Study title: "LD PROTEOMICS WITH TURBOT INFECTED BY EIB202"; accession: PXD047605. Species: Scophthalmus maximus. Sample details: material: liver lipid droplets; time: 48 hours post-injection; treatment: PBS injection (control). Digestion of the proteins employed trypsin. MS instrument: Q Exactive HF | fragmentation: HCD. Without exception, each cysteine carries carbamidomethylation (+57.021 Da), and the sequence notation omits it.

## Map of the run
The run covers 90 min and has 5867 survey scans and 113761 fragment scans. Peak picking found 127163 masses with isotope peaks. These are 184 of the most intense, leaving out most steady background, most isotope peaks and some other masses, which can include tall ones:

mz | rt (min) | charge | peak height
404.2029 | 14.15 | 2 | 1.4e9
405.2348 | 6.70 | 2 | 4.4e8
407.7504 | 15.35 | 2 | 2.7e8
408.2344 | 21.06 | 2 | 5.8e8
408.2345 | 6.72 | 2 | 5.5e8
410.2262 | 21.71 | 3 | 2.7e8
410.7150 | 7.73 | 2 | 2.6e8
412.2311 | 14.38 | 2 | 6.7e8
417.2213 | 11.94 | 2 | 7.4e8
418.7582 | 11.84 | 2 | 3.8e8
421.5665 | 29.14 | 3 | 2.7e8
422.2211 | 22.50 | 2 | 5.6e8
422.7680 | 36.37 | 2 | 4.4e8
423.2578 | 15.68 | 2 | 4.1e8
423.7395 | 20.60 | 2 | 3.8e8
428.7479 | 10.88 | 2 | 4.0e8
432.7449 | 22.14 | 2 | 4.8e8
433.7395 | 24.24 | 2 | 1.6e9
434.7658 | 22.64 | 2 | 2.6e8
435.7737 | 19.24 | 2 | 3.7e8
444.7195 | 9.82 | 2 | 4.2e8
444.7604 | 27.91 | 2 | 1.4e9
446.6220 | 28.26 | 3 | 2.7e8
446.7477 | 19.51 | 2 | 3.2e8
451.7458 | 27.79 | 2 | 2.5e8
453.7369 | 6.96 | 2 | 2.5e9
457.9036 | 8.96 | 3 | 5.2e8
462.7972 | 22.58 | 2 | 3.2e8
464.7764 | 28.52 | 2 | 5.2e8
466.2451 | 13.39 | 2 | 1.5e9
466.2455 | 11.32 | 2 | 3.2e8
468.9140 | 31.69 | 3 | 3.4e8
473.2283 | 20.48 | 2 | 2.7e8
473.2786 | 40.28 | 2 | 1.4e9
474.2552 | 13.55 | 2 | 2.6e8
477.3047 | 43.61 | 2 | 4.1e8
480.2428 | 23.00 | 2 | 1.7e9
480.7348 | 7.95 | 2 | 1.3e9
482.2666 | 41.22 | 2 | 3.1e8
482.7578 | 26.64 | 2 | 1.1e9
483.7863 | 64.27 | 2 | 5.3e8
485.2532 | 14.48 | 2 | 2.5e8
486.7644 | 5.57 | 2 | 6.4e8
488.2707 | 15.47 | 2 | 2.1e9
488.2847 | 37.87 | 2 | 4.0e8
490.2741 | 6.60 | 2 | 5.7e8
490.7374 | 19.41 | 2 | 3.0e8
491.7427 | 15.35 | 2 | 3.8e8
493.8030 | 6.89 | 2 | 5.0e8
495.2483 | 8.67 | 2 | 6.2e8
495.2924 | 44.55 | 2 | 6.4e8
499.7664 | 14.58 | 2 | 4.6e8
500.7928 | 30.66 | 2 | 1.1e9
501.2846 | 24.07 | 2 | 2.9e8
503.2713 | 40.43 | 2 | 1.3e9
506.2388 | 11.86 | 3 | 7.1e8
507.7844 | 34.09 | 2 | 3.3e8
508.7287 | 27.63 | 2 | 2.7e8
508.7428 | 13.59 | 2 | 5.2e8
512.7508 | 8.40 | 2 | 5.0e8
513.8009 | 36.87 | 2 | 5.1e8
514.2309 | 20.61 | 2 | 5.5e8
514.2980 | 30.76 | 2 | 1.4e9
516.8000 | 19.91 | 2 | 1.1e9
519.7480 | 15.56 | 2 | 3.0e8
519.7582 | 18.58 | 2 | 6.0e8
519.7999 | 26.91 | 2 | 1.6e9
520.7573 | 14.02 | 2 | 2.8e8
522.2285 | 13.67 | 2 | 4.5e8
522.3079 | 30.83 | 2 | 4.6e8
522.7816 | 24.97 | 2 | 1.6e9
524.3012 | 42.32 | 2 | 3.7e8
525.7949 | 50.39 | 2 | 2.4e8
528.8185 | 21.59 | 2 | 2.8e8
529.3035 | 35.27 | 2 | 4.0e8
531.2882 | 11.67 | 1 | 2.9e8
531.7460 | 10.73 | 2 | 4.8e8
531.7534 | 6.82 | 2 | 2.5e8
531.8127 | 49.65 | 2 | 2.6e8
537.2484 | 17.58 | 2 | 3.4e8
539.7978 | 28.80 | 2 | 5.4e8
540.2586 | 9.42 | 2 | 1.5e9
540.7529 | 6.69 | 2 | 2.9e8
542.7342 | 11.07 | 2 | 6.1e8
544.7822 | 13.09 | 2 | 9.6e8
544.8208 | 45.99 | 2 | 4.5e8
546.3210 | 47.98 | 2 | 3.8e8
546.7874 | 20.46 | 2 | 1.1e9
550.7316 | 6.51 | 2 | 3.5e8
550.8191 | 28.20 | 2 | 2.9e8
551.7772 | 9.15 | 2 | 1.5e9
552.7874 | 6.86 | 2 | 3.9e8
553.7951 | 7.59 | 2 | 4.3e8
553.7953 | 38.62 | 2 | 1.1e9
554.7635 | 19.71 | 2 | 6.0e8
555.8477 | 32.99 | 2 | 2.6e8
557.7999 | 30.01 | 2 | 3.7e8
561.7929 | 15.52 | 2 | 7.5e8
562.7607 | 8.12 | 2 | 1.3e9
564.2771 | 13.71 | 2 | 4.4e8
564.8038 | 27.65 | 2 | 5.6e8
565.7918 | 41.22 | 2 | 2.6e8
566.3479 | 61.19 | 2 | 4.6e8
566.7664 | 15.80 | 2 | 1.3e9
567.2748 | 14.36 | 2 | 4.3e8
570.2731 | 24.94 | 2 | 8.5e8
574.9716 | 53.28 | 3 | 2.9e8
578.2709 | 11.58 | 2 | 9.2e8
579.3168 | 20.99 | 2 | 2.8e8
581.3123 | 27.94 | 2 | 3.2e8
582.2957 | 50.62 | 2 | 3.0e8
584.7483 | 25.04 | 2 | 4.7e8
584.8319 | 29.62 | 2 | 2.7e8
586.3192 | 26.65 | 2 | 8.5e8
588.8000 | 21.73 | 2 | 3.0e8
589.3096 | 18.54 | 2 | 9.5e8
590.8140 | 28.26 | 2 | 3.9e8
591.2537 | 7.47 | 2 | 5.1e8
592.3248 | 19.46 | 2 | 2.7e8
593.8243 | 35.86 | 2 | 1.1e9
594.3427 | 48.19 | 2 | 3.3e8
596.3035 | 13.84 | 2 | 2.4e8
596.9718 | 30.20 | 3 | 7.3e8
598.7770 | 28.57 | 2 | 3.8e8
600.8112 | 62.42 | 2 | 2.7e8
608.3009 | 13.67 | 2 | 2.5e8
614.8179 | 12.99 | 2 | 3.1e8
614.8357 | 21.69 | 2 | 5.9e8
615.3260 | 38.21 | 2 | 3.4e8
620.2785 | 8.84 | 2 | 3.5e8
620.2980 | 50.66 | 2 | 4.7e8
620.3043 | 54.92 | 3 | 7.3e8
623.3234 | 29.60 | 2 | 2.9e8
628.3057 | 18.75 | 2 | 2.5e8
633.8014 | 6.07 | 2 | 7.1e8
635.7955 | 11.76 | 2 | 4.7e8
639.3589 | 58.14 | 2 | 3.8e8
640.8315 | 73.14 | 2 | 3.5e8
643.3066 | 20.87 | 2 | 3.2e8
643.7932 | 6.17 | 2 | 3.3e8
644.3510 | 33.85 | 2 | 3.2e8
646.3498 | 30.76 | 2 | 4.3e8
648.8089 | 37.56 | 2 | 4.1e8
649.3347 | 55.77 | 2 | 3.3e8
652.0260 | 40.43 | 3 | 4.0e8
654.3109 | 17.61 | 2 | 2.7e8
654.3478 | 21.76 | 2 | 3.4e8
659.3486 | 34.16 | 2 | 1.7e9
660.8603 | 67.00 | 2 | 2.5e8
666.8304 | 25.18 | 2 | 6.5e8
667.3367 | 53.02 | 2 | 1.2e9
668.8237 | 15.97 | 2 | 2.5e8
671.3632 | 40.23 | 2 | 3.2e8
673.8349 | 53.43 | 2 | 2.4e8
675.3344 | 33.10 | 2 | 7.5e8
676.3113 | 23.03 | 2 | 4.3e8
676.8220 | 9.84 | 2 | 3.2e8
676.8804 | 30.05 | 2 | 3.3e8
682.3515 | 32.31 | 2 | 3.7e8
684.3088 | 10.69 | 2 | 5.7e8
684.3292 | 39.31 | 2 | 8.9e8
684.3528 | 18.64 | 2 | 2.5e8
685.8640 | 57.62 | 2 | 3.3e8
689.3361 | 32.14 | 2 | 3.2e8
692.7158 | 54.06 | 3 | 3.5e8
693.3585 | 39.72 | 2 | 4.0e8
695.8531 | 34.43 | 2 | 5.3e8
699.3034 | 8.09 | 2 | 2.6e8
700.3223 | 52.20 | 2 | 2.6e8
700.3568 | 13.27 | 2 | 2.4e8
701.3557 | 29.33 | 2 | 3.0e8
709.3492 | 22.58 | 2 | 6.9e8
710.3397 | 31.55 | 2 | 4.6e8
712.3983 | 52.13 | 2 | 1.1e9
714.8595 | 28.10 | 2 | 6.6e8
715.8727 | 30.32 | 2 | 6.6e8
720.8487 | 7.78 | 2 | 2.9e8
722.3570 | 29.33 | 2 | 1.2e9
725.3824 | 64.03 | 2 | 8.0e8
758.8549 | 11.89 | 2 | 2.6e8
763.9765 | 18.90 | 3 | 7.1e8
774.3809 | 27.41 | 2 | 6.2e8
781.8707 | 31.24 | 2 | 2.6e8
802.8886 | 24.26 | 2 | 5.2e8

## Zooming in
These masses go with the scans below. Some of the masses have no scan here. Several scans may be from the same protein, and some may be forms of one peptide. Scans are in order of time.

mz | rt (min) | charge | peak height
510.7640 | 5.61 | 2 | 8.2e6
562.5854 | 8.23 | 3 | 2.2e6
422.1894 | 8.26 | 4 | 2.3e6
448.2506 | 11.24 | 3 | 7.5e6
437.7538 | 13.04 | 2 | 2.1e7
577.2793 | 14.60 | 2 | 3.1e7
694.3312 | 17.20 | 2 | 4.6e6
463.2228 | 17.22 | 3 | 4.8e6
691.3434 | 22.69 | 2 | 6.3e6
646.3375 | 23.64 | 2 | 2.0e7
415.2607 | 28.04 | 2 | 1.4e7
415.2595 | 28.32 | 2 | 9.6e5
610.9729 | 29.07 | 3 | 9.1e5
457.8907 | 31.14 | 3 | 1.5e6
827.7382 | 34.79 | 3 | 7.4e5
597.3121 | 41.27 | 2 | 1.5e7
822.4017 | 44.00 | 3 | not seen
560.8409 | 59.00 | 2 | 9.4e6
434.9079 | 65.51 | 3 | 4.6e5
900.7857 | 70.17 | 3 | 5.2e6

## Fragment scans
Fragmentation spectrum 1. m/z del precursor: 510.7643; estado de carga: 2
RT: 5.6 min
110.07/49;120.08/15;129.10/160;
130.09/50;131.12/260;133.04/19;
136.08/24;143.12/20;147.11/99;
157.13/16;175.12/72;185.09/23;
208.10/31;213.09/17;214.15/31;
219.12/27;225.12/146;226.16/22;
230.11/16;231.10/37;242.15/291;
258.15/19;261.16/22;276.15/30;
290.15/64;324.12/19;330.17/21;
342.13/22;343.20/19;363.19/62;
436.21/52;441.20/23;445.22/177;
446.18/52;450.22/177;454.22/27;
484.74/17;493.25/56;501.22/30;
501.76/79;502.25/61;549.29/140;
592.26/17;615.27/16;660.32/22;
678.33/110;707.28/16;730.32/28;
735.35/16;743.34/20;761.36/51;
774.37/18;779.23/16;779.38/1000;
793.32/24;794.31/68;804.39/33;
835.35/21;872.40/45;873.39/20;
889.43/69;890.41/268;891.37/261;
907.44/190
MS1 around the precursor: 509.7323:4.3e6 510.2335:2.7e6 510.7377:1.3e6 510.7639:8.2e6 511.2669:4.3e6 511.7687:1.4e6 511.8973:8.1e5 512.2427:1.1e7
Best candidate: IQTEVSSEK, probability 0.99
Protein: POF1B helix-loop-helix domain-containing protein (F2P81_024960, A0A6A4RRR3)
Fragment matches:
| m/z | ion |
|---|---|
| 129.10 | y1-H2O |
| 130.09 | y1-NH3 |
| 147.11 | y1 |
| 213.09 | internal-TE-H2O |
| 214.15 | a2 |
| 225.12 | b2-NH3 |
| 230.11 | internal-QT |
| 231.10 | internal-TE |
| 242.15 | b2 |
| 258.15 | y2-H2O |
| 276.15 | y2 |
| 330.17 | internal-TEV |
| 343.20 | b3 |
| 363.19 | y3 |
| 445.22 | y8-H2O^2+ |
| 450.22 | y4 |
| 454.22 | y8^2+ |
| 501.76 | prec-H2O^2+ |
| 502.25 | prec-NH3^2+ |
| 549.29 | y5 |
| 660.32 | y6-H2O |
| 678.33 | y6 |
| 761.36 | y7-H2O |
| 779.38 | y7 |
| 889.43 | y8-H2O |
| 890.41 | y8-NH3 |
| 907.44 | y8 |

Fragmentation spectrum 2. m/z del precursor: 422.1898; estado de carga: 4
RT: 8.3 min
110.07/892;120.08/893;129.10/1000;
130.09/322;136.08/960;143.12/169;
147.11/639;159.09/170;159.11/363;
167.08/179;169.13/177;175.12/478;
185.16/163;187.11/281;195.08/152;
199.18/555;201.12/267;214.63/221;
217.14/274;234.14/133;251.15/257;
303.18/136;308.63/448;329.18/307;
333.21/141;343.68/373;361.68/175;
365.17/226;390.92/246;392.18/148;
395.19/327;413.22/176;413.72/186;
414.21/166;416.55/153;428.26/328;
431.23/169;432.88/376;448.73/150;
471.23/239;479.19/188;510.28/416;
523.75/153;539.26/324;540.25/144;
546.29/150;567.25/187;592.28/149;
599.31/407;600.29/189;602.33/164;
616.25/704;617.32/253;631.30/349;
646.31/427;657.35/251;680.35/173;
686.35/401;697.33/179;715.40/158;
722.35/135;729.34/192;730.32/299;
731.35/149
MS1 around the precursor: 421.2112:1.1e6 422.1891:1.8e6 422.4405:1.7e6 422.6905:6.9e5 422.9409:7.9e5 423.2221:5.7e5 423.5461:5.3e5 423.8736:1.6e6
Best candidate: NCDIHSCISEHVSK, probability 0.99
Protein: POF1B helix-loop-helix domain-containing protein (F2P81_024960, A0A6A4RRR3)
Fragment matches:
| m/z | ion |
|---|---|
| 110.07 | Imm-H |
| 129.10 | y1-H2O |
| 130.09 | y1-NH3 |
| 147.11 | y1 |
| 234.14 | y2 |
| 333.21 | y3 |
| 343.68 | y6^2+ |
| 395.19 | y10^3+ |
| 432.88 | y11^3+ |
| 471.23 | y12^3+ |
| 523.75 | y9^2+ |
| 592.28 | y10^2+ |
| 599.31 | y5 |
| 686.35 | y6 |
| 697.33 | y12-H2O^2+ |

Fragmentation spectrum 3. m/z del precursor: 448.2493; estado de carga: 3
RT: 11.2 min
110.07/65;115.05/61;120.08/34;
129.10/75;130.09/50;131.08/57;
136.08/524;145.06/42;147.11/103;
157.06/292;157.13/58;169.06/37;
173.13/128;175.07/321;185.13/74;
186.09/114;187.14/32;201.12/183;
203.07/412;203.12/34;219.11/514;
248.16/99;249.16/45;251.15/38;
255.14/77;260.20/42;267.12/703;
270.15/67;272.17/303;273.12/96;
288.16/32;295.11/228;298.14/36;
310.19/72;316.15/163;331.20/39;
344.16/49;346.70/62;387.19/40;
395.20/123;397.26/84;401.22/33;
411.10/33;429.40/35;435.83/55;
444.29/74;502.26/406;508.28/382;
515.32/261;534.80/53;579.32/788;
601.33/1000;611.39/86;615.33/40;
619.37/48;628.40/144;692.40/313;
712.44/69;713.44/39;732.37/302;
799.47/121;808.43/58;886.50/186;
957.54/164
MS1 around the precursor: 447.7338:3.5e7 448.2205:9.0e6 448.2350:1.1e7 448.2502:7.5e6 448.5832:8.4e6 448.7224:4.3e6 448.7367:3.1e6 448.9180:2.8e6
Best candidate: LSGQASSTTLHIK, probability 0.90
Protein: a variant or close relative of POF1B helix-loop-helix domain-containing protein (F2P81_024960, A0A6A4RRR3)
Fragment matches:
| m/z | ion |
|---|---|
| 110.07 | Imm-H |
| 129.10 | y1-H2O |
| 130.09 | y1-NH3 |
| 147.11 | y1 |
| 173.13 | a2 |
| 201.12 | b2 |
| 260.20 | y2 |
| 397.26 | y3 |
| 534.80 | y10-NH3^2+ |
| 611.39 | y5 |
| 615.33 | y12^2+ |
| 712.44 | y6 |
| 799.47 | y7 |
| 886.50 | y8 |
| 957.54 | y9 |
Likely co-fragmented peptide: SDIALM(ox)TK (2+, m/z 447.73): b2 203.07, y2 248.16, b3 316.15, b4 387.19, y3 395.20, y4 508.28, y5 579.32, y6 692.40

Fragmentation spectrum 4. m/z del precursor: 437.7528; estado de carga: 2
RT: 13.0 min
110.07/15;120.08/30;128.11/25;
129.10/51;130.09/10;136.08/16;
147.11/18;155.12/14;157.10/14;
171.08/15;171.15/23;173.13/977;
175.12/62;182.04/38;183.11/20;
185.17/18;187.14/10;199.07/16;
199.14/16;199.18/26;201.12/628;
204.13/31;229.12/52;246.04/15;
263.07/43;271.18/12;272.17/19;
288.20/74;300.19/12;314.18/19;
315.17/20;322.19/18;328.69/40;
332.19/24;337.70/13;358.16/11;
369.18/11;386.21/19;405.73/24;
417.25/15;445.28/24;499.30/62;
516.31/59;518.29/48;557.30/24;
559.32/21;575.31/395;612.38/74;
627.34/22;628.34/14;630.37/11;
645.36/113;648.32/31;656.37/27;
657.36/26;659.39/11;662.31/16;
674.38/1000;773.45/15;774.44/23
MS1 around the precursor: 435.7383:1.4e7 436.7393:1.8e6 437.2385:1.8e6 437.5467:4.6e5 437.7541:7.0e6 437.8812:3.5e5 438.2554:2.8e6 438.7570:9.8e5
Best candidate: TVVGTELR, probability 0.99
Protein: POF1B helix-loop-helix domain-containing protein (F2P81_024960, A0A6A4RRR3)
Fragment matches:
| m/z | ion |
|---|---|
| 129.10 | internal-VG-CO |
| 157.10 | internal-VG |
| 171.15 | internal-VV-CO |
| 173.13 | a2 |
| 175.12 | y1 |
| 183.11 | b2-H2O |
| 199.14 | internal-VV |
| 201.12 | b2 |
| 271.18 | y2-NH3 |
| 288.20 | y2 |
| 300.19 | b3 |
| 328.69 | y6-H2O^2+ |
| 337.70 | y6^2+ |
| 417.25 | y3 |
| 518.29 | y4 |
| 557.30 | y5-H2O |
| 575.31 | y5 |
| 656.37 | y6-H2O |
| 657.36 | y6-NH3 |
| 674.38 | y6 |
| 773.45 | y7 |
Likely co-fragmented peptide: DLEAIQGK (2+, m/z 437.24): y1 147.11, y2 204.13, b2 229.12, y3 332.19, b3 358.16, y4 445.28, y5 516.31, y6 645.36

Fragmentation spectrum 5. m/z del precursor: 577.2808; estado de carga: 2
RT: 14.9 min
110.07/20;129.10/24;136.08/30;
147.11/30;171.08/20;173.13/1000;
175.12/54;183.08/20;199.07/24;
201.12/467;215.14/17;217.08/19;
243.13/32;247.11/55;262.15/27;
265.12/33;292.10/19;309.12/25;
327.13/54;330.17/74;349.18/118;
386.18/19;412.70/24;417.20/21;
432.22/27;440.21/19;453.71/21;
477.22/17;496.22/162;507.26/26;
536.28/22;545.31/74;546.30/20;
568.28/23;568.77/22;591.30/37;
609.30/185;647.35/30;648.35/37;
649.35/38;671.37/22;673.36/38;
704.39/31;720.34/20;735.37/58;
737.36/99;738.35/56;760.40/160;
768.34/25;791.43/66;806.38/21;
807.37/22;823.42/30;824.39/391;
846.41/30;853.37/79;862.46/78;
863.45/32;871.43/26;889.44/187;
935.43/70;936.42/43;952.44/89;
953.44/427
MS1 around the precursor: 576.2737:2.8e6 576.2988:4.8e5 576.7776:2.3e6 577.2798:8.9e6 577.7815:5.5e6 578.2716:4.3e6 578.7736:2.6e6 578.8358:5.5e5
Best candidate: SLESQLM(ox)SSR, probability 0.99
Protein: POF1B helix-loop-helix domain-containing protein (F2P81_024960, A0A6A4RRR3)
Fragment matches:
| m/z | ion |
|---|---|
| 173.13 | a2 |
| 175.12 | y1 |
| 199.07 | internal-ES-H2O |
| 201.12 | b2 |
| 215.14 | internal-LE-CO |
| 217.08 | internal-ES |
| 243.13 | internal-LE |
| 262.15 | y2 |
| 330.17 | b3 |
| 349.18 | y3 |
| 412.70 | y7^2+ |
| 417.20 | b4 |
| 432.22 | y4-CH4SO |
| 477.22 | y8^2+ |
| 496.22 | y4 |
| 545.31 | y5-CH4SO |
| 568.28 | prec-H2O^2+ |
| 609.30 | y5 |
| 673.36 | y6-CH4SO |
| 720.34 | y6-NH3 |
| 737.36 | y6 |
| 760.40 | y7-CH4SO |
| 806.38 | y7-H2O |
| 807.37 | y7-NH3 |
| 824.39 | y7 |
| 889.44 | y8-CH4SO |
| 935.43 | y8-H2O |
| 936.42 | y8-NH3 |
| 953.44 | y8 |

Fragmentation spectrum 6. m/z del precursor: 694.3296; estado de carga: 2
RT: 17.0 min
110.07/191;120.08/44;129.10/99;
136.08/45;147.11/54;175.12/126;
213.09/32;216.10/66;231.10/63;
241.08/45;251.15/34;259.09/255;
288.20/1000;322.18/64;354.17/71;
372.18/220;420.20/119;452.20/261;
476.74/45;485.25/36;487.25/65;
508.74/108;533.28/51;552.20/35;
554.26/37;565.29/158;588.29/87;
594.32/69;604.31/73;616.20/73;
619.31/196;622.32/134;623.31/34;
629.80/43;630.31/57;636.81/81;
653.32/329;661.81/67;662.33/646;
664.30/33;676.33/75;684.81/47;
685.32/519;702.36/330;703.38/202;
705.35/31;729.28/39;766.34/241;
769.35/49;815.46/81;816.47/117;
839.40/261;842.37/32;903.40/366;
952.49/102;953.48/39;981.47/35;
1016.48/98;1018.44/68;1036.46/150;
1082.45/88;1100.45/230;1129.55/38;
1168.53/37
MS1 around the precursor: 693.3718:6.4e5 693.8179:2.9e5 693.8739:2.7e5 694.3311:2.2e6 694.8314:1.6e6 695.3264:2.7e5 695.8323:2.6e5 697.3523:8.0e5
Best candidate: EELLHM(ox)SEDLR, probability 0.99
Protein: POF1B helix-loop-helix domain-containing protein (F2P81_024960, A0A6A4RRR3)
Fragment matches:
| m/z | ion |
|---|---|
| 110.07 | Imm-H |
| 175.12 | y1 |
| 231.10 | a2 |
| 241.08 | b2-H2O |
| 251.15 | internal-LH |
| 259.09 | b2 |
| 288.20 | y2 |
| 354.17 | b3-H2O |
| 372.18 | b3 |
| 420.20 | y7-CH4SO^2+ |
| 452.20 | y7^2+ |
| 476.74 | y8-CH4SO^2+ |
| 485.25 | b4 |
| 508.74 | y8^2+ |
| 565.29 | y9^2+ |
| 594.32 | a5 |
| 604.31 | b5-H2O |
| 619.31 | y5 |
| 622.32 | b5 |
| 629.80 | y10^2+ |
| 630.31 | y10^2+ iso1 |
| 662.33 | prec-CH4SO^2+ |
| 685.32 | prec-H2O^2+ |
| 766.34 | y6 |
| 769.35 | b6 |
| 839.40 | y7-CH4SO |
| 903.40 | y7 |
| 952.49 | y8-CH4SO |
| 1016.48 | y8 |
| 1036.46 | b9-CH4SO |
| 1082.45 | b9-H2O |
| 1100.45 | b9 |

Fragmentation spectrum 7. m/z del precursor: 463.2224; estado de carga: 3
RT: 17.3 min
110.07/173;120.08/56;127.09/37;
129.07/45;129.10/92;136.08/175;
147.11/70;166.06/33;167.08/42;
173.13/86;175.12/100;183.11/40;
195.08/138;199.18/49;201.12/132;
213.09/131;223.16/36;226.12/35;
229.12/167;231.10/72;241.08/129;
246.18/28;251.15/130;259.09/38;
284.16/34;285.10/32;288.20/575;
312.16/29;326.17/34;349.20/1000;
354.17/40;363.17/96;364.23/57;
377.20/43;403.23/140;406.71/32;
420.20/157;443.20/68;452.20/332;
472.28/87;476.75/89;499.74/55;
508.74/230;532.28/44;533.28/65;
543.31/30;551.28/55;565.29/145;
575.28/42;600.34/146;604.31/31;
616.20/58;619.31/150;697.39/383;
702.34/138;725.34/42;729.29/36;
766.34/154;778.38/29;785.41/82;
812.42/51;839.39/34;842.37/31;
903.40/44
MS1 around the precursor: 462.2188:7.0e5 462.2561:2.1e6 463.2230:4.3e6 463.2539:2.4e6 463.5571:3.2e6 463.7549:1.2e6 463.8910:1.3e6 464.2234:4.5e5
Same neutral mass as scan 6, in a different charge state and at about the same time. Recurring here: scan 6's y1, y2, y5, y6, y7, y7^2+, y8^2+ and y9^2+.
Best candidate: EELLHM(ox)SEDLR, probability 0.99
Protein: POF1B helix-loop-helix domain-containing protein (F2P81_024960, A0A6A4RRR3)
Fragment matches:
| m/z | ion |
|---|---|
| 110.07 | Imm-H |
| 175.12 | y1 |
| 231.10 | a2 |
| 241.08 | b2-H2O |
| 259.09 | b2 |
| 288.20 | y2 |
| 354.17 | b3-H2O |
| 364.23 | internal-LLH |
| 377.20 | y9^3+ |
| 403.23 | y3 |
| 420.20 | y7-CH4SO^2+ |
| 443.20 | y7-H2O^2+ |
| 452.20 | y7^2+ |
| 476.75 | y8-CH4SO^2+ |
| 499.74 | y8-H2O^2+ |
| 508.74 | y8^2+ |
| 532.28 | y4 |
| 565.29 | y9^2+ |
| 604.31 | b5-H2O |
| 619.31 | y5 |
| 702.34 | y6-CH4SO |
| 766.34 | y6 |
| 903.40 | y7 |
Likely co-fragmented peptide: IDPGAPLDK (2+, m/z 463.25): y1 147.11, b2 229.12, b3 326.17, y4 472.28, y5 543.31, b6 551.28, y6 600.34, y7 697.39, y8 812.42

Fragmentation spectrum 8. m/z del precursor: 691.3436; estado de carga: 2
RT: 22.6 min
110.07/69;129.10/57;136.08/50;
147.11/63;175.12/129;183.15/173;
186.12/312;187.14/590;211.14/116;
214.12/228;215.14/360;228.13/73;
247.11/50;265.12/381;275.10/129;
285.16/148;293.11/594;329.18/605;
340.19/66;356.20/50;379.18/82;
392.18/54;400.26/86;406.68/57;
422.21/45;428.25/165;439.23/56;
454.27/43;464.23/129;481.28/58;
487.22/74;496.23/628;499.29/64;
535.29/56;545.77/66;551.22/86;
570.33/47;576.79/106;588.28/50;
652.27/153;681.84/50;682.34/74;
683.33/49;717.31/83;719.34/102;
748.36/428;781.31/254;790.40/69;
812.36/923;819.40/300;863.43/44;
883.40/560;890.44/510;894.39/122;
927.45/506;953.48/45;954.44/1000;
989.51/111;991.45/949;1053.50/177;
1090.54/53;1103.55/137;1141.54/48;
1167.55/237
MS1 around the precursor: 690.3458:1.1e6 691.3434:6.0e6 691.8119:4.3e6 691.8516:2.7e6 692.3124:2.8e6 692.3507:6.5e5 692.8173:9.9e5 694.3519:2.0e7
Best candidate: TLNVAAPEM(ox)TYR, probability 0.99
Protein: POF1B helix-loop-helix domain-containing protein (F2P81_024960, A0A6A4RRR3)
Fragment matches:
| m/z | ion |
|---|---|
| 136.08 | Imm-Y |
| 175.12 | y1 |
| 187.14 | a2 |
| 215.14 | b2 |
| 285.16 | internal-NVA |
| 329.18 | b3 |
| 406.68 | y6^2+ |
| 422.21 | y3-NH3 |
| 428.25 | b4 |
| 439.23 | y3 |
| 481.28 | b5-H2O |
| 499.29 | b5 |
| 570.33 | b6 |
| 682.34 | prec-H2O^2+ |
| 748.36 | y6-CH4SO |
| 812.36 | y6 |
| 819.40 | y7-CH4SO |
| 883.40 | y7 |
| 890.44 | y8-CH4SO |
| 954.44 | y8 |
| 989.51 | y9-CH4SO |
| 1053.50 | y9 |
| 1103.55 | y10-CH4SO |
| 1167.55 | y10 |

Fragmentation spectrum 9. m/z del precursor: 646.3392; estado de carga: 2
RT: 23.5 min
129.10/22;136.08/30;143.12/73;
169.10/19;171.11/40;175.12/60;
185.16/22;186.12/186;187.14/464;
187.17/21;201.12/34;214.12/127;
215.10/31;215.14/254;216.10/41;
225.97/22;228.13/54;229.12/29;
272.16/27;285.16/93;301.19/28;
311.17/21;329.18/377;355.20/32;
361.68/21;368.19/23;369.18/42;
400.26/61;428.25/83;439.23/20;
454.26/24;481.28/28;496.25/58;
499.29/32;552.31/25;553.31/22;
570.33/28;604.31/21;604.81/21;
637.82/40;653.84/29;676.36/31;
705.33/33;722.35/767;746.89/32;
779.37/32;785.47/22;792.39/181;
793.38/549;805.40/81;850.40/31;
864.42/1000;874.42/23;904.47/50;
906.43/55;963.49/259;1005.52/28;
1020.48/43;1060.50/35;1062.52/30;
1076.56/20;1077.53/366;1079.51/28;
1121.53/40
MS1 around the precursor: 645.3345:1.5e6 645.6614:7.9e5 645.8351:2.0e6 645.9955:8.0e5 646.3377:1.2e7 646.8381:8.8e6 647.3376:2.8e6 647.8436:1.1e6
Best candidate: TLNVAAPEASYR, probability 0.99
Protein: POF1B helix-loop-helix domain-containing protein (F2P81_024960, A0A6A4RRR3)
Fragment matches:
| m/z | ion |
|---|---|
| 136.08 | Imm-Y |
| 169.10 | internal-AP |
| 175.12 | y1 |
| 186.12 | internal-NV-CO |
| 187.14 | a2 |
| 214.12 | internal-NV |
| 215.14 | b2 |
| 228.13 | internal-LN |
| 285.16 | internal-NVA |
| 301.19 | a3 |
| 311.17 | b3-H2O |
| 329.18 | b3 |
| 361.68 | y6^2+ |
| 369.18 | internal-AAPE |
| 428.25 | b4 |
| 481.28 | b5-H2O |
| 496.25 | y4 |
| 499.29 | b5 |
| 552.31 | b6-H2O |
| 570.33 | b6 |
| 637.82 | prec-NH3^2+ |
| 722.35 | y6 |
| 793.38 | y7 |
| 864.42 | y8 |
| 963.49 | y9 |
| 1060.50 | y10-NH3 |
| 1077.53 | y10 |
Likely co-fragmented peptide: GITNNPYDLER (2+, m/z 646.32): b2 171.11, b3 272.16, y6 792.39, y7 906.43, y8 1020.48, y9 1121.53

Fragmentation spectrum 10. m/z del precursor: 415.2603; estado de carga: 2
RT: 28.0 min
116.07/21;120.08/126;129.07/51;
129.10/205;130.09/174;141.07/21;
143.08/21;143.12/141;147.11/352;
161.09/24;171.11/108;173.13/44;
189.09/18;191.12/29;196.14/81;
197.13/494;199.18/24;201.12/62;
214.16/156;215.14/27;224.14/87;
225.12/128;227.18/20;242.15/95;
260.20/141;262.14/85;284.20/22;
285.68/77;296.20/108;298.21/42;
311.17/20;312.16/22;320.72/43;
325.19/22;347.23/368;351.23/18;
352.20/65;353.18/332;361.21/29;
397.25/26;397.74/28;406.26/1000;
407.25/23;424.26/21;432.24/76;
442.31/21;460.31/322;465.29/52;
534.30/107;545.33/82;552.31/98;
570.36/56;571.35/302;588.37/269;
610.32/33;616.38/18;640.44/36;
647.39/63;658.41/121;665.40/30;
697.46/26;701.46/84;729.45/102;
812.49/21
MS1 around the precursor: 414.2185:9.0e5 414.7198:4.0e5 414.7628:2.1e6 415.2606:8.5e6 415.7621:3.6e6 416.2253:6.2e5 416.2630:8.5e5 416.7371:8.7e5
Best candidate: QLQLSLK, probability 0.99
Protein: POF1B helix-loop-helix domain-containing protein (F2P81_024960, A0A6A4RRR3)
Fragment matches:
| m/z | ion |
|---|---|
| 129.10 | y1-H2O |
| 130.09 | y1-NH3 |
| 147.11 | y1 |
| 173.13 | internal-LS-CO |
| 201.12 | internal-LS |
| 214.16 | a2 |
| 224.14 | b2-H2O |
| 225.12 | b2-NH3 |
| 242.15 | b2 |
| 260.20 | y2 |
| 285.68 | y5-H2O^2+ |
| 347.23 | y3 |
| 351.23 | y6^2+ |
| 352.20 | b3-H2O |
| 353.18 | b3-NH3 |
| 406.26 | prec-H2O^2+ |
| 442.31 | y4-H2O |
| 460.31 | y4 |
| 465.29 | b4-H2O |
| 552.31 | b5-H2O |
| 570.36 | y5-H2O |
| 571.35 | y5-NH3 |
| 588.37 | y5 |
| 665.40 | b6-H2O |
| 701.46 | y6 |

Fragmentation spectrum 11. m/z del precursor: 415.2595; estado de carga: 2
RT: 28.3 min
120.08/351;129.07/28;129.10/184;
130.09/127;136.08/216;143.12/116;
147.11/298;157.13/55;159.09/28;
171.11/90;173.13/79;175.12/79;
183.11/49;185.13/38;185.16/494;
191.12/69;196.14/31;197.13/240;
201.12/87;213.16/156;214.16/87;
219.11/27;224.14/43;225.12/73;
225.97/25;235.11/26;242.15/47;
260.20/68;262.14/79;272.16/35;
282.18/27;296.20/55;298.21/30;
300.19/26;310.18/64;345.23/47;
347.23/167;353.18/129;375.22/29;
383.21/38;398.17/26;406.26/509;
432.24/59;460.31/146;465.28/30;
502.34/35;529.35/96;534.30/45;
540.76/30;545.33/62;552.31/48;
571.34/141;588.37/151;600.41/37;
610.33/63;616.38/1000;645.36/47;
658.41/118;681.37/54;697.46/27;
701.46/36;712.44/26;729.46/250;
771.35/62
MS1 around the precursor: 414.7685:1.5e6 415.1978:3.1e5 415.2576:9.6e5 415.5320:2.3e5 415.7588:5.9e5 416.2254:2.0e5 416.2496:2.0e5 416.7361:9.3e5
The same precursor as scan 10 and at about the same time. Recurring here: scan 10's b2, y1, y2, y3, y4, y5 and y6.
Best candidate: QLQLSLK, probability 0.99
Protein: POF1B helix-loop-helix domain-containing protein (F2P81_024960, A0A6A4RRR3)
Fragment matches:
| m/z | ion |
|---|---|
| 129.10 | y1-H2O |
| 130.09 | y1-NH3 |
| 147.11 | y1 |
| 214.16 | a2 |
| 224.14 | b2-H2O |
| 225.12 | b2-NH3 |
| 242.15 | b2 |
| 260.20 | y2 |
| 347.23 | y3 |
| 353.18 | b3-NH3 |
| 406.26 | prec-H2O^2+ |
| 460.31 | y4 |
| 465.28 | b4-H2O |
| 552.31 | b5-H2O |
| 571.34 | y5-NH3 |
| 588.37 | y5 |
| 701.46 | y6 |

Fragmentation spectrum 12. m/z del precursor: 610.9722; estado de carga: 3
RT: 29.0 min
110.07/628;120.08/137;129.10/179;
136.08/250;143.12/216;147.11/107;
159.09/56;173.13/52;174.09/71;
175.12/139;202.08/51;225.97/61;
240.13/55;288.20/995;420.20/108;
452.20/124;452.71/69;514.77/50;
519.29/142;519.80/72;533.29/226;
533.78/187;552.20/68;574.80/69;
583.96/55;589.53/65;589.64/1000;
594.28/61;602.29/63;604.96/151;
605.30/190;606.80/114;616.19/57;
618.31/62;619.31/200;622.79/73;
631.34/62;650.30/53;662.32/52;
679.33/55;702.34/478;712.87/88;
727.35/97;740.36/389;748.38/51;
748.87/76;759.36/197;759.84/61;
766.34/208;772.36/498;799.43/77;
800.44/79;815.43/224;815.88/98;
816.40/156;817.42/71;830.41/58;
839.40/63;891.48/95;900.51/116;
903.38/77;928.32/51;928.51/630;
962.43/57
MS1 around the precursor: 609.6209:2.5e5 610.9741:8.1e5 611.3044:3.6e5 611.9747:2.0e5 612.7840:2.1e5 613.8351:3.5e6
Compared with scan 7, the neutral mass is about 443.25 Da heavier. Shared peaks include scan 7's y1, y2, y5, y6, y7 and y7^2+. Shifted by that mass: scan 7's b2 to 702.34 (b6 here).
Best candidate: SSLREELLHM(ox)SEDLR, probability 0.99
Protein: POF1B helix-loop-helix domain-containing protein (F2P81_024960, A0A6A4RRR3)
Fragment matches:
| m/z | ion |
|---|---|
| 110.07 | Imm-H |
| 175.12 | y1 |
| 288.20 | y2 |
| 420.20 | y7-CH4SO^2+ |
| 452.20 | y7^2+ |
| 533.29 | b9^2+ |
| 589.64 | prec-CH4SO^3+ |
| 604.96 | prec-H2O^3+ |
| 605.30 | prec-NH3^3+ |
| 606.80 | b10^2+ |
| 619.31 | y5 |
| 702.34 | b6 |
| 766.34 | y6 |
| 772.36 | b13^2+ |
| 815.43 | b7 |
| 839.40 | y7-CH4SO |
| 900.51 | a8 |
| 903.38 | y7 |
| 928.51 | b8 |

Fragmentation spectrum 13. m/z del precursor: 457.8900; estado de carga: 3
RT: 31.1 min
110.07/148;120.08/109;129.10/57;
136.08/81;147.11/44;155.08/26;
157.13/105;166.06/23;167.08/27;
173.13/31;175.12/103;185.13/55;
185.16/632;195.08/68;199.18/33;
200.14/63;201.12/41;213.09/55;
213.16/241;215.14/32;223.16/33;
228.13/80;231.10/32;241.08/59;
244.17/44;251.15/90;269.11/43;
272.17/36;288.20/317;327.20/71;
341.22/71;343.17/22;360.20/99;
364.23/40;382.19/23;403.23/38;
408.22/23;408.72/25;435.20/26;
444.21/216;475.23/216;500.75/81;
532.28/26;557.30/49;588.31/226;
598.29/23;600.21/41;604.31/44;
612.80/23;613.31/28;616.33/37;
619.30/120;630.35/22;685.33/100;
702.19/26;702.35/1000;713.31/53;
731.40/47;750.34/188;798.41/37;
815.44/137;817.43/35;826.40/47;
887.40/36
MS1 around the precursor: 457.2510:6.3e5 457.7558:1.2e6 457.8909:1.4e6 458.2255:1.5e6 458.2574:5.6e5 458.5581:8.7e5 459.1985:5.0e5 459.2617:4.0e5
Relative to scan 6, this peptide measures about 16.00 Da lighter. Shared peaks include scan 6's y1, y2 and y5. Shifted by that mass, divided by the ion's charge: that scan's y6 to 750.34, y7 to 887.40, y7^2+ to 444.21, y8^2+ to 500.75, y9^2+ to 557.30.
Best candidate: EELLHMSEDLR, probability 0.99
Protein: POF1B helix-loop-helix domain-containing protein (F2P81_024960, A0A6A4RRR3)
Fragment matches:
| m/z | ion |
|---|---|
| 110.07 | Imm-H |
| 175.12 | y1 |
| 231.10 | a2 |
| 241.08 | b2-H2O |
| 288.20 | y2 |
| 364.23 | internal-LLH |
| 382.19 | internal-LHM |
| 403.23 | y3 |
| 435.20 | y7-H2O^2+ |
| 444.21 | y7^2+ |
| 500.75 | y8^2+ |
| 532.28 | y4 |
| 557.30 | y9^2+ |
| 604.31 | b5-H2O |
| 612.80 | y10-H2O^2+ |
| 619.30 | y5 |
| 750.34 | y6 |
| 887.40 | y7 |

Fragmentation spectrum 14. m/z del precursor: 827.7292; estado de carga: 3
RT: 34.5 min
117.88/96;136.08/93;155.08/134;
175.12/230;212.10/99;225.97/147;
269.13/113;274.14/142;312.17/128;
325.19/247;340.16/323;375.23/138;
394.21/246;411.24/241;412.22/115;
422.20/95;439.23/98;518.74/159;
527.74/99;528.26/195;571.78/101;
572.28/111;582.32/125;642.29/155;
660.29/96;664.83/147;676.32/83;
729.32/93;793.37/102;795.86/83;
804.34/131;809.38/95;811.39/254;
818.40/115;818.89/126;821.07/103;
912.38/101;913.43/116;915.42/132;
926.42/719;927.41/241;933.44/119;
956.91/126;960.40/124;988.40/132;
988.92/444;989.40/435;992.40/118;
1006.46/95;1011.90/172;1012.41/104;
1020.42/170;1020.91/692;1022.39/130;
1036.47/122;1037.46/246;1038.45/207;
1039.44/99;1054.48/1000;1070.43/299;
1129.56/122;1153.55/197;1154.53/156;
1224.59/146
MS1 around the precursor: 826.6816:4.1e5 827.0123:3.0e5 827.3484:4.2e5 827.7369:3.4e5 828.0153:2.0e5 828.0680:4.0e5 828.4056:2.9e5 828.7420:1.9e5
Best candidate: SVSPM(ox)QTVSPVQAVQN(deam)GSYETVR, probability 0.85
Protein: POF1B helix-loop-helix domain-containing protein (F2P81_024960, A0A6A4RRR3)
Fragment matches:
| m/z | ion |
|---|---|
| 136.08 | Imm-Y |
| 175.12 | y1 |
| 274.14 | b3 |
| 325.19 | internal-PVQ |
| 375.23 | y3 |
| 518.74 | y9-H2O^2+ |
| 527.74 | y9^2+ |
| 729.32 | b7-H2O |
| 793.37 | y7-H2O |
| 811.39 | y7 |
| 818.40 | y15^2+ |
| 915.42 | b9-H2O |
| 926.42 | y8 |
| 933.44 | b9 |
| 1036.47 | y9-H2O |
| 1037.46 | y9-NH3 |
| 1054.48 | y9 |
| 1129.56 | b11 |
| 1153.55 | y10 |
| 1224.59 | y11 |

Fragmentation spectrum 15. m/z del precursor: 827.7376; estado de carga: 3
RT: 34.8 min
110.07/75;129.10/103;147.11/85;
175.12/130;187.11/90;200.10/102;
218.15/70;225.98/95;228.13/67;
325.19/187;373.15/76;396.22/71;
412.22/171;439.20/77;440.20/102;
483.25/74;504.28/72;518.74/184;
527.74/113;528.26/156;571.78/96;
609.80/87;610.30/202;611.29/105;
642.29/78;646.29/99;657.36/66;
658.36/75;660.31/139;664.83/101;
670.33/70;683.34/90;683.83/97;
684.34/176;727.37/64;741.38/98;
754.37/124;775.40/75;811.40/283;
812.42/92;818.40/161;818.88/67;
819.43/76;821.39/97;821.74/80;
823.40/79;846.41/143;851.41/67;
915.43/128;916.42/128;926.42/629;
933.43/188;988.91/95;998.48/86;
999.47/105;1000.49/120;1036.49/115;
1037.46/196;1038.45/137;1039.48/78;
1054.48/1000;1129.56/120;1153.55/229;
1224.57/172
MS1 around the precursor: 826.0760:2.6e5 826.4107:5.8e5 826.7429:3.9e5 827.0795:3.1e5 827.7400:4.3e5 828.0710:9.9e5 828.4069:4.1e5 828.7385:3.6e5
The same precursor as scan 14 and at about the same time. Recurring here: that scan's y1, y7, y8, y9, y9^2+, y10, y11 and y15^2+.
Best candidate: SVSPM(ox)QTVSPVQAVQN(deam)GSYETVR, probability 0.95
Protein: POF1B helix-loop-helix domain-containing protein (F2P81_024960, A0A6A4RRR3)
Fragment matches:
| m/z | ion |
|---|---|
| 175.12 | y1 |
| 187.11 | b2 |
| 200.10 | internal-QA |
| 228.13 | internal-VQ |
| 325.19 | internal-PVQ |
| 373.15 | internal-PM(ox)Q |
| 396.22 | internal-PVQA |
| 412.22 | internal-SPVQ |
| 504.28 | y4 |
| 518.74 | y9-H2O^2+ |
| 527.74 | y9^2+ |
| 646.29 | b6 |
| 660.31 | internal-PM(ox)QTVS |
| 683.34 | b7-CH4SO |
| 754.37 | y6 |
| 811.40 | y7 |
| 818.40 | y15^2+ |
| 821.74 | prec-H2O^3+ |
| 846.41 | b8 |
| 915.43 | b9-H2O |
| 916.42 | b9-NH3 |
| 926.42 | y8 |
| 933.43 | b9 |
| 1036.49 | y9-H2O |
| 1037.46 | y9-NH3 |
| 1054.48 | y9 |
| 1129.56 | b11 |
| 1153.55 | y10 |
| 1224.57 | y11 |

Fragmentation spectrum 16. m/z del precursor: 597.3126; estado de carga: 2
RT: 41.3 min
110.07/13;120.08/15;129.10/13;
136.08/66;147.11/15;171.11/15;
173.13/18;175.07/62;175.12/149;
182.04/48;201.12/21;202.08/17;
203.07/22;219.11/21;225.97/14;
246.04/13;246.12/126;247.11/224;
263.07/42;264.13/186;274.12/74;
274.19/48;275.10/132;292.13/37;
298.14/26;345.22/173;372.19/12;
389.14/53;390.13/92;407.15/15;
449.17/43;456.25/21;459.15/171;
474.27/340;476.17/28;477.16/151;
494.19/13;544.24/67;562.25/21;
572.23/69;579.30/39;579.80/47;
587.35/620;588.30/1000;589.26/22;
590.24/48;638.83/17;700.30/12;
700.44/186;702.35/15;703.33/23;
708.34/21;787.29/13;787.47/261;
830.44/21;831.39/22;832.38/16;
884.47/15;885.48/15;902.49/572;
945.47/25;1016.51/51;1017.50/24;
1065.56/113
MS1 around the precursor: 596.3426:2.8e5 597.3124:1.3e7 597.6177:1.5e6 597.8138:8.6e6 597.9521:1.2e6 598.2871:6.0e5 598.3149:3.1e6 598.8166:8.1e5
Best candidate: QYDSLLEAVR, probability 0.99
Protein: POF1B helix-loop-helix domain-containing protein (F2P81_024960, A0A6A4RRR3)
Fragment matches:
| m/z | ion |
|---|---|
| 136.08 | Imm-Y |
| 171.11 | internal-AV |
| 173.13 | internal-SL-CO |
| 175.07 | internal-DS-CO |
| 175.12 | y1 |
| 201.12 | internal-SL |
| 203.07 | internal-DS |
| 264.13 | a2 |
| 274.12 | b2-H2O |
| 274.19 | y2 |
| 275.10 | b2-NH3 |
| 292.13 | b2 |
| 345.22 | y3 |
| 389.14 | b3-H2O |
| 390.13 | b3-NH3 |
| 407.15 | b3 |
| 474.27 | y4 |
| 476.17 | b4-H2O |
| 477.16 | b4-NH3 |
| 494.19 | b4 |
| 587.35 | y5 |
| 588.30 | prec-H2O^2+ |
| 589.26 | b5-H2O |
| 590.24 | b5-NH3 |
| 700.44 | y6 |
| 702.35 | b6-H2O |
| 703.33 | b6-NH3 |
| 787.47 | y7 |
| 831.39 | b7-H2O |
| 832.38 | b7-NH3 |
| 885.48 | y8-NH3 |
| 902.49 | y8 |
| 1065.56 | y9 |

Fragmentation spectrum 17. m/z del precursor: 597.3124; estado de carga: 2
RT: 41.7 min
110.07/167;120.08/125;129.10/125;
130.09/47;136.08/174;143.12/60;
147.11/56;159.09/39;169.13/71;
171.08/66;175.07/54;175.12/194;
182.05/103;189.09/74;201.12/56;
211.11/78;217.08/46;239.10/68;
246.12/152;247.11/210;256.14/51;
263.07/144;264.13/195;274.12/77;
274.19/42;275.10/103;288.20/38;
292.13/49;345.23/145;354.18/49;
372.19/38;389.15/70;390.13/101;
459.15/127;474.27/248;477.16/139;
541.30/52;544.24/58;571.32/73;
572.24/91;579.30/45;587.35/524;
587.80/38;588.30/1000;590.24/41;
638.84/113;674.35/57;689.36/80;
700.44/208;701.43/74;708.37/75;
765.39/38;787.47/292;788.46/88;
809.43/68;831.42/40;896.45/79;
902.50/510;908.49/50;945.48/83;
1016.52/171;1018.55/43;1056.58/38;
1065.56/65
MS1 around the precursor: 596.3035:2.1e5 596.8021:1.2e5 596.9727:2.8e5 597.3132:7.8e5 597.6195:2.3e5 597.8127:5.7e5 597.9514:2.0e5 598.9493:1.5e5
Same precursor as scan 16 and at about the same time. Shared peaks include scan 16's y2, y3, y4, y5, y6, y7, y8 and y9.
Best candidate: QYDSLLEAVR, probability 0.99
Protein: POF1B helix-loop-helix domain-containing protein (F2P81_024960, A0A6A4RRR3)
Fragment matches:
| m/z | ion |
|---|---|
| 136.08 | Imm-Y |
| 175.12 | y1 |
| 201.12 | internal-SL |
| 264.13 | a2 |
| 274.12 | b2-H2O |
| 274.19 | y2 |
| 275.10 | b2-NH3 |
| 292.13 | b2 |
| 345.23 | y3 |
| 389.15 | b3-H2O |
| 390.13 | b3-NH3 |
| 474.27 | y4 |
| 477.16 | b4-NH3 |
| 587.35 | y5 |
| 588.30 | prec-H2O^2+ |
| 590.24 | b5-NH3 |
| 700.44 | y6 |
| 787.47 | y7 |
| 902.50 | y8 |
| 1065.56 | y9 |

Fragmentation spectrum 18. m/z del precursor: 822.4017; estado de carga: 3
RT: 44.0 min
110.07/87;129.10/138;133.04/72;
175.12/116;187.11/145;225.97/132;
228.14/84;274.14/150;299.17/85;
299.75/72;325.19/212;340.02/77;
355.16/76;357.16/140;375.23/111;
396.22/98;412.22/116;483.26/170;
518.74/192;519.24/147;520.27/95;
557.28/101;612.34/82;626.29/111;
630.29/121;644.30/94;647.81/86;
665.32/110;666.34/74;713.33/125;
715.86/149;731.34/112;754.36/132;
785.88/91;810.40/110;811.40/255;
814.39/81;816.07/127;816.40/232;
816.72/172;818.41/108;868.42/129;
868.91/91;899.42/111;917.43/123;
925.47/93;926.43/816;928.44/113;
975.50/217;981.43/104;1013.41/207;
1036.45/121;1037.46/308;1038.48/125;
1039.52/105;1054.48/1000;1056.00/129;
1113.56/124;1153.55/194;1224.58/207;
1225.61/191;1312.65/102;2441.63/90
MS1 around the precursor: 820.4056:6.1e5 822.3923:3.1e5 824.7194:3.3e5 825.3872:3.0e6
Against scan 14, this peptide measures about 15.98 Da lighter. Shared peaks include that scan's y1, y3, y7, y8, y9, y10, y11 and y15^2+. Shifted by that mass: scan 14's b11 to 1113.56.
Best candidate: SVSPMQTVSPVQAVQN(deam)GSYETVR, probability 0.99
Protein: POF1B helix-loop-helix domain-containing protein (F2P81_024960, A0A6A4RRR3)
Fragment matches:
| m/z | ion |
|---|---|
| 175.12 | y1 |
| 187.11 | b2 |
| 228.14 | internal-VQ |
| 274.14 | b3 |
| 299.17 | internal-VQA |
| 325.19 | internal-PVQ |
| 357.16 | internal-PMQ |
| 375.23 | y3 |
| 396.22 | internal-PVQA |
| 412.22 | internal-SPVQ |
| 518.74 | y9-H2O^2+ |
| 519.24 | y9-NH3^2+ |
| 630.29 | b6 |
| 644.30 | internal-PMQTVS |
| 713.33 | b7-H2O |
| 731.34 | b7 |
| 754.36 | y6 |
| 811.40 | y7 |
| 816.40 | prec-H2O^3+ |
| 816.72 | prec-NH3^3+ |
| 818.41 | y15^2+ |
| 899.42 | b9-H2O |
| 917.43 | b9 |
| 926.43 | y8 |
| 1036.45 | y9-H2O |
| 1037.46 | y9-NH3 |
| 1054.48 | y9 |
| 1113.56 | b11 |
| 1153.55 | y10 |
| 1224.58 | y11 |
| 1312.65 | b13 |

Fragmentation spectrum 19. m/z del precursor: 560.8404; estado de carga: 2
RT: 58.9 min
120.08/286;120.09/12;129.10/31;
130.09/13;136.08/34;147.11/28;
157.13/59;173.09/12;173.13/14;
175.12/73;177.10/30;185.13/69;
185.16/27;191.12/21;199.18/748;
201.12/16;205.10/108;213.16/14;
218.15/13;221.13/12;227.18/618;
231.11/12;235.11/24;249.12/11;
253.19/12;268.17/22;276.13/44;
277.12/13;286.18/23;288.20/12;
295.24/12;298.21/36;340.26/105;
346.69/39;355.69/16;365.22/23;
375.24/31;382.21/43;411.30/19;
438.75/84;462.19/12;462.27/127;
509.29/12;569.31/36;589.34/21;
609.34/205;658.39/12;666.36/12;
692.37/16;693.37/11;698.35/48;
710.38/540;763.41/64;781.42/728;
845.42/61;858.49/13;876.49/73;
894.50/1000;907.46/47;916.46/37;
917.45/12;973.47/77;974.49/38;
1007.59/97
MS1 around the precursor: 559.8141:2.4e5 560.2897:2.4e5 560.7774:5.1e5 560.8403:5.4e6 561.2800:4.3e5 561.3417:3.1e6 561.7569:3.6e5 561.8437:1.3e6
Best candidate: LLLATFSSLR, probability 0.99
Protein: POF1B helix-loop-helix domain-containing protein (F2P81_024960, A0A6A4RRR3)
Fragment matches:
| m/z | ion |
|---|---|
| 120.08 | Imm-F |
| 157.13 | internal-LA-CO |
| 173.09 | internal-AT |
| 173.13 | internal-SL-CO |
| 175.12 | y1 |
| 185.13 | internal-LA |
| 199.18 | a2 |
| 201.12 | internal-SL |
| 221.13 | internal-TF-CO |
| 227.18 | b2 |
| 231.11 | internal-TF-H2O |
| 235.11 | internal-FS |
| 249.12 | internal-TF |
| 268.17 | internal-LAT-H2O |
| 286.18 | internal-LAT |
| 288.20 | y2 |
| 298.21 | internal-LLA |
| 340.26 | b3 |
| 346.69 | y6-H2O^2+ |
| 355.69 | y6^2+ |
| 375.24 | y3 |
| 382.21 | y7-H2O^2+ |
| 411.30 | b4 |
| 438.75 | y8-H2O^2+ |
| 462.27 | y4 |
| 609.34 | y5 |
| 692.37 | y6-H2O |
| 710.38 | y6 |
| 763.41 | y7-H2O |
| 781.42 | y7 |
| 876.49 | y8-H2O |
| 894.50 | y8 |
| 1007.59 | y9 |
Likely co-fragmented peptide: FGAFEGFFAK (2+, m/z 560.78): y1 147.11, b2 205.10, y2 218.15, b3 276.13, y3 365.22, y5 569.31, y6 698.35, y7 845.42, y8 916.46, y9 973.47

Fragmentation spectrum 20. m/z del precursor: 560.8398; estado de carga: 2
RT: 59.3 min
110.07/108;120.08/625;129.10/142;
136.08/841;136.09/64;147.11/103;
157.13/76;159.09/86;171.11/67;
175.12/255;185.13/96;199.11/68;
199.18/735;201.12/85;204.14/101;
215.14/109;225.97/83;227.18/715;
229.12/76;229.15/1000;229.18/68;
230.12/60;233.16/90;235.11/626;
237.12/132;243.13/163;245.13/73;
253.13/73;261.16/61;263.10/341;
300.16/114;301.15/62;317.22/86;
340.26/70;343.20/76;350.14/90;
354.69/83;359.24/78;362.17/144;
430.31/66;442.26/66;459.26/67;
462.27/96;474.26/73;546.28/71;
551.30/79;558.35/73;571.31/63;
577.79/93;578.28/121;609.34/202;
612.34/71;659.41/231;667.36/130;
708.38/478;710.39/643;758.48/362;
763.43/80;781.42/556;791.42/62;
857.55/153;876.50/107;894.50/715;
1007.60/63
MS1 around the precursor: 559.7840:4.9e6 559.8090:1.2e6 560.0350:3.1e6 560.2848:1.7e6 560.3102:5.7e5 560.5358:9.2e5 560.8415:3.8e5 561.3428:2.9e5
Same precursor as scan 19 and at about the same time. Recurring here: scan 19's b3, y1, y4, y5, y6, y7, y8 and y9.
Best candidate: LLLATFSSLR, probability 0.99
Protein: POF1B helix-loop-helix domain-containing protein (F2P81_024960, A0A6A4RRR3)
Fragment matches:
| m/z | ion |
|---|---|
| 120.08 | Imm-F |
| 175.12 | y1 |
| 199.18 | a2 |
| 227.18 | b2 |
| 340.26 | b3 |
| 462.27 | y4 |
| 609.34 | y5 |
| 659.41 | b6 |
| 710.39 | y6 |
| 781.42 | y7 |
| 876.50 | y8-H2O |
| 894.50 | y8 |
| 1007.60 | y9 |
Likely co-fragmented peptide: TPFLLSGTTYADLM(ox)PHDLAR (4+, m/z 559.53): b2 199.11, y3 359.24, b4 459.26, y4 474.26, y6 708.38

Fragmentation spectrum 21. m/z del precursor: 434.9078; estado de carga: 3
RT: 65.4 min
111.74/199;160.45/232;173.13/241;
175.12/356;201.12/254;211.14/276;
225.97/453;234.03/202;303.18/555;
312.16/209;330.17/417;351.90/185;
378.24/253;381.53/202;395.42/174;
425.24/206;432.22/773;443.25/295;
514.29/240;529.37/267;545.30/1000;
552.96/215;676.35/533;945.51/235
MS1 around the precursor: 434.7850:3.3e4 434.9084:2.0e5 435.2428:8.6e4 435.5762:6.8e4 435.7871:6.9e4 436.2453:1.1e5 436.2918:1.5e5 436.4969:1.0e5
Best candidate: ISELLAMLEQR, probability 0.99
Protein: POF1B helix-loop-helix domain-containing protein (F2P81_024960, A0A6A4RRR3)
Fragment matches:
| m/z | ion |
|---|---|
| 173.13 | a2 |
| 175.12 | y1 |
| 201.12 | b2 |
| 303.18 | y2 |
| 312.16 | b3-H2O |
| 330.17 | b3 |
| 425.24 | b4-H2O |
| 432.22 | y3 |
| 443.25 | b4 |
| 545.30 | y4 |
| 676.35 | y5 |

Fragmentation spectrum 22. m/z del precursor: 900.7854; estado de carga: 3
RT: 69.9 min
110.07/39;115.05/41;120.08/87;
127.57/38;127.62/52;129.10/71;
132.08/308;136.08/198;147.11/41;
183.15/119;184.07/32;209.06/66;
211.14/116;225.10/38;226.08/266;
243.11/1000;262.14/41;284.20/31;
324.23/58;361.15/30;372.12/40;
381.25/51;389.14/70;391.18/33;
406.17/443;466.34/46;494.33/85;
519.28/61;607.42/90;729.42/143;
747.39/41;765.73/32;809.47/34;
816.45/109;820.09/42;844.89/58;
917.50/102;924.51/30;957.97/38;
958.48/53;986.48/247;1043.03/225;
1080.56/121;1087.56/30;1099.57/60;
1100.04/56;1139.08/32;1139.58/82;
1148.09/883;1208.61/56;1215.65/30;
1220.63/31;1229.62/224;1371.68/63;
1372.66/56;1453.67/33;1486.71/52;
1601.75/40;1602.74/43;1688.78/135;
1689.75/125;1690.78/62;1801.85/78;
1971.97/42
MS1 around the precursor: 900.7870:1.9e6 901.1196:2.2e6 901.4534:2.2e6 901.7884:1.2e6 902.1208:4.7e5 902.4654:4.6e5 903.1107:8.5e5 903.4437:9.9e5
Best candidate: NQYPILGLLSDDYQYTSPIKEDK, probability 0.99
Protein: POF1B helix-loop-helix domain-containing protein (F2P81_024960, A0A6A4RRR3)
Fragment matches:
| m/z | ion |
|---|---|
| 129.10 | y1-H2O |
| 136.08 | Imm-Y |
| 147.11 | y1 |
| 183.15 | internal-PI-CO |
| 211.14 | internal-PI |
| 225.10 | b2-H2O |
| 226.08 | b2-NH3 |
| 243.11 | b2 |
| 262.14 | y2 |
| 284.20 | internal-ILG |
| 324.23 | internal-PIL |
| 381.25 | internal-PILG |
| 389.14 | b3-NH3 |
| 391.18 | y3 |
| 406.17 | b3 |
| 494.33 | internal-PILGL |
| 519.28 | y4 |
| 607.42 | internal-PILGLL |
| 729.42 | y6 |
| 765.73 | y20^3+ |
| 816.45 | y7 |
| 844.89 | y14^2+ |
| 917.50 | y8 |
| 957.97 | y16^2+ |
| 958.48 | y16^2+ iso1 |
| 986.48 | y17^2+ |
| 1043.03 | y18^2+ |
| 1080.56 | y9 |
| 1099.57 | y19^2+ |
| 1139.08 | y20-H2O^2+ |
| 1139.58 | y20-NH3^2+ |
| 1148.09 | y20^2+ |
| 1208.61 | y10 |
| 1220.63 | y21-H2O^2+ |
| 1229.62 | y21^2+ |
| 1371.68 | y11 |
| 1486.71 | y12 |
| 1688.78 | y14 |
| 1801.85 | y15 |

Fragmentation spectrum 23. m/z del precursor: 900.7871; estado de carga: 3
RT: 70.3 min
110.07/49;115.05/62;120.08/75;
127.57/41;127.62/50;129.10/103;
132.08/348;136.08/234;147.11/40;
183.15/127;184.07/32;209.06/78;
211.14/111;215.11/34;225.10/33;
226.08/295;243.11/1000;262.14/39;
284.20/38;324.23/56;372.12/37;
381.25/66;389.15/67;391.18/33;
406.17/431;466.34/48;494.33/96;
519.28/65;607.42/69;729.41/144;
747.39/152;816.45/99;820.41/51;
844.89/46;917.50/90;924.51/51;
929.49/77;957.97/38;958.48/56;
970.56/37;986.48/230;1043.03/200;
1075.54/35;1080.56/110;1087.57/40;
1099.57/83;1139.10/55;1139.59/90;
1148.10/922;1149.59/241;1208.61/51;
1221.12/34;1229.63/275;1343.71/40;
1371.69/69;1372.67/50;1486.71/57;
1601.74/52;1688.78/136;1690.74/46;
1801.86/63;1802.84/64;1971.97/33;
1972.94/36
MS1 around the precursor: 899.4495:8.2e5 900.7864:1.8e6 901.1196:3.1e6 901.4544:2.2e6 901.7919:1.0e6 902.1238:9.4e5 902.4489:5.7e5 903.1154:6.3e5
Same precursor as scan 22 and at about the same time. Recurring here: that scan's y14^2+, y15, y16^2+, y17^2+, y18^2+, y19^2+, y20^2+ and y21^2+.
Best candidate: NQYPILGLLSDDYQYTSPIKEDK, probability 0.99
Protein: POF1B helix-loop-helix domain-containing protein (F2P81_024960, A0A6A4RRR3)
Fragment matches:
| m/z | ion |
|---|---|
| 129.10 | y1-H2O |
| 136.08 | Imm-Y |
| 147.11 | y1 |
| 183.15 | internal-PI-CO |
| 211.14 | internal-PI |
| 215.11 | a2 |
| 225.10 | b2-H2O |
| 226.08 | b2-NH3 |
| 243.11 | b2 |
| 262.14 | y2 |
| 284.20 | internal-ILG |
| 324.23 | internal-PIL |
| 381.25 | internal-PILG |
| 389.15 | b3-NH3 |
| 391.18 | y3 |
| 406.17 | b3 |
| 494.33 | internal-PILGL |
| 519.28 | y4 |
| 607.42 | internal-PILGLL |
| 729.41 | y6 |
| 816.45 | y7 |
| 844.89 | y14^2+ |
| 917.50 | y8 |
| 957.97 | y16^2+ |
| 958.48 | y16^2+ iso1 |
| 986.48 | y17^2+ |
| 1043.03 | y18^2+ |
| 1080.56 | y9 |
| 1099.57 | y19^2+ |
| 1139.10 | y20-H2O^2+ |
| 1139.59 | y20-NH3^2+ |
| 1148.10 | y20^2+ |
| 1208.61 | y10 |
| 1221.12 | y21-NH3^2+ |
| 1229.63 | y21^2+ |
| 1371.69 | y11 |
| 1486.71 | y12 |
| 1601.74 | y13 |
| 1688.78 | y14 |
| 1801.86 | y15 |

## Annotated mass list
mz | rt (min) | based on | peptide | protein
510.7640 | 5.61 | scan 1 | IQTEVSSEK | POF1B helix-loop-helix domain-containing protein (A0A6A4RRR3)
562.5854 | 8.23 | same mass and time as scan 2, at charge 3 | NCDIHSCISEHVSK | POF1B helix-loop-helix domain-containing protein (A0A6A4RRR3)
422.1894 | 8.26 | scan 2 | NCDIHSCISEHVSK | POF1B helix-loop-helix domain-containing protein (A0A6A4RRR3)
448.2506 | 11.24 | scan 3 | LSGQASSTTLHIK | a variant or close relative of POF1B helix-loop-helix domain-containing protein (A0A6A4RRR3)
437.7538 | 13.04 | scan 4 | TVVGTELR | POF1B helix-loop-helix domain-containing protein (A0A6A4RRR3)
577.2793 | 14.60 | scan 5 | SLESQLM(ox)SSR | POF1B helix-loop-helix domain-containing protein (A0A6A4RRR3)
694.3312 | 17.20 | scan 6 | EELLHM(ox)SEDLR | POF1B helix-loop-helix domain-containing protein (A0A6A4RRR3)
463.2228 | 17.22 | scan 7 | EELLHM(ox)SEDLR | POF1B helix-loop-helix domain-containing protein (A0A6A4RRR3)
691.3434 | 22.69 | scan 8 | TLNVAAPEM(ox)TYR | POF1B helix-loop-helix domain-containing protein (A0A6A4RRR3)
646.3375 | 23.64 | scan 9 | TLNVAAPEASYR | POF1B helix-loop-helix domain-containing protein (A0A6A4RRR3)
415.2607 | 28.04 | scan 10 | QLQLSLK | POF1B helix-loop-helix domain-containing protein (A0A6A4RRR3)
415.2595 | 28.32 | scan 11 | QLQLSLK | POF1B helix-loop-helix domain-containing protein (A0A6A4RRR3)
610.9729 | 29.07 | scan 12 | SSLREELLHM(ox)SEDLR | POF1B helix-loop-helix domain-containing protein (A0A6A4RRR3)
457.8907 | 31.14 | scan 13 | EELLHMSEDLR | POF1B helix-loop-helix domain-containing protein (A0A6A4RRR3)
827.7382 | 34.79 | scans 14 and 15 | SVSPM(ox)QTVSPVQAVQN(deam)GSYETVR | POF1B helix-loop-helix domain-containing protein (A0A6A4RRR3)
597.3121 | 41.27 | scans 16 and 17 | QYDSLLEAVR | POF1B helix-loop-helix domain-containing protein (A0A6A4RRR3)
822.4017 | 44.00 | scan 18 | SVSPMQTVSPVQAVQN(deam)GSYETVR | POF1B helix-loop-helix domain-containing protein (A0A6A4RRR3)
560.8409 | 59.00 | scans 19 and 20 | LLLATFSSLR | POF1B helix-loop-helix domain-containing protein (A0A6A4RRR3)
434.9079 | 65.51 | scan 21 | ISELLAMLEQR | POF1B helix-loop-helix domain-containing protein (A0A6A4RRR3)
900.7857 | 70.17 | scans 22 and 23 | NQYPILGLLSDDYQYTSPIKEDK | POF1B helix-loop-helix domain-containing protein (A0A6A4RRR3)

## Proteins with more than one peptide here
- Scans 1, 2, 3, 4, 5, 6, 7, 8, 9, 10, 11, 12, 13, 14, 15, 16, 17, 18, 19, 20, 21, 22 and 23: 15 peptides of POF1B helix-loop-helix domain-containing protein (F2P81_024960, A0A6A4RRR3) or of its close relatives.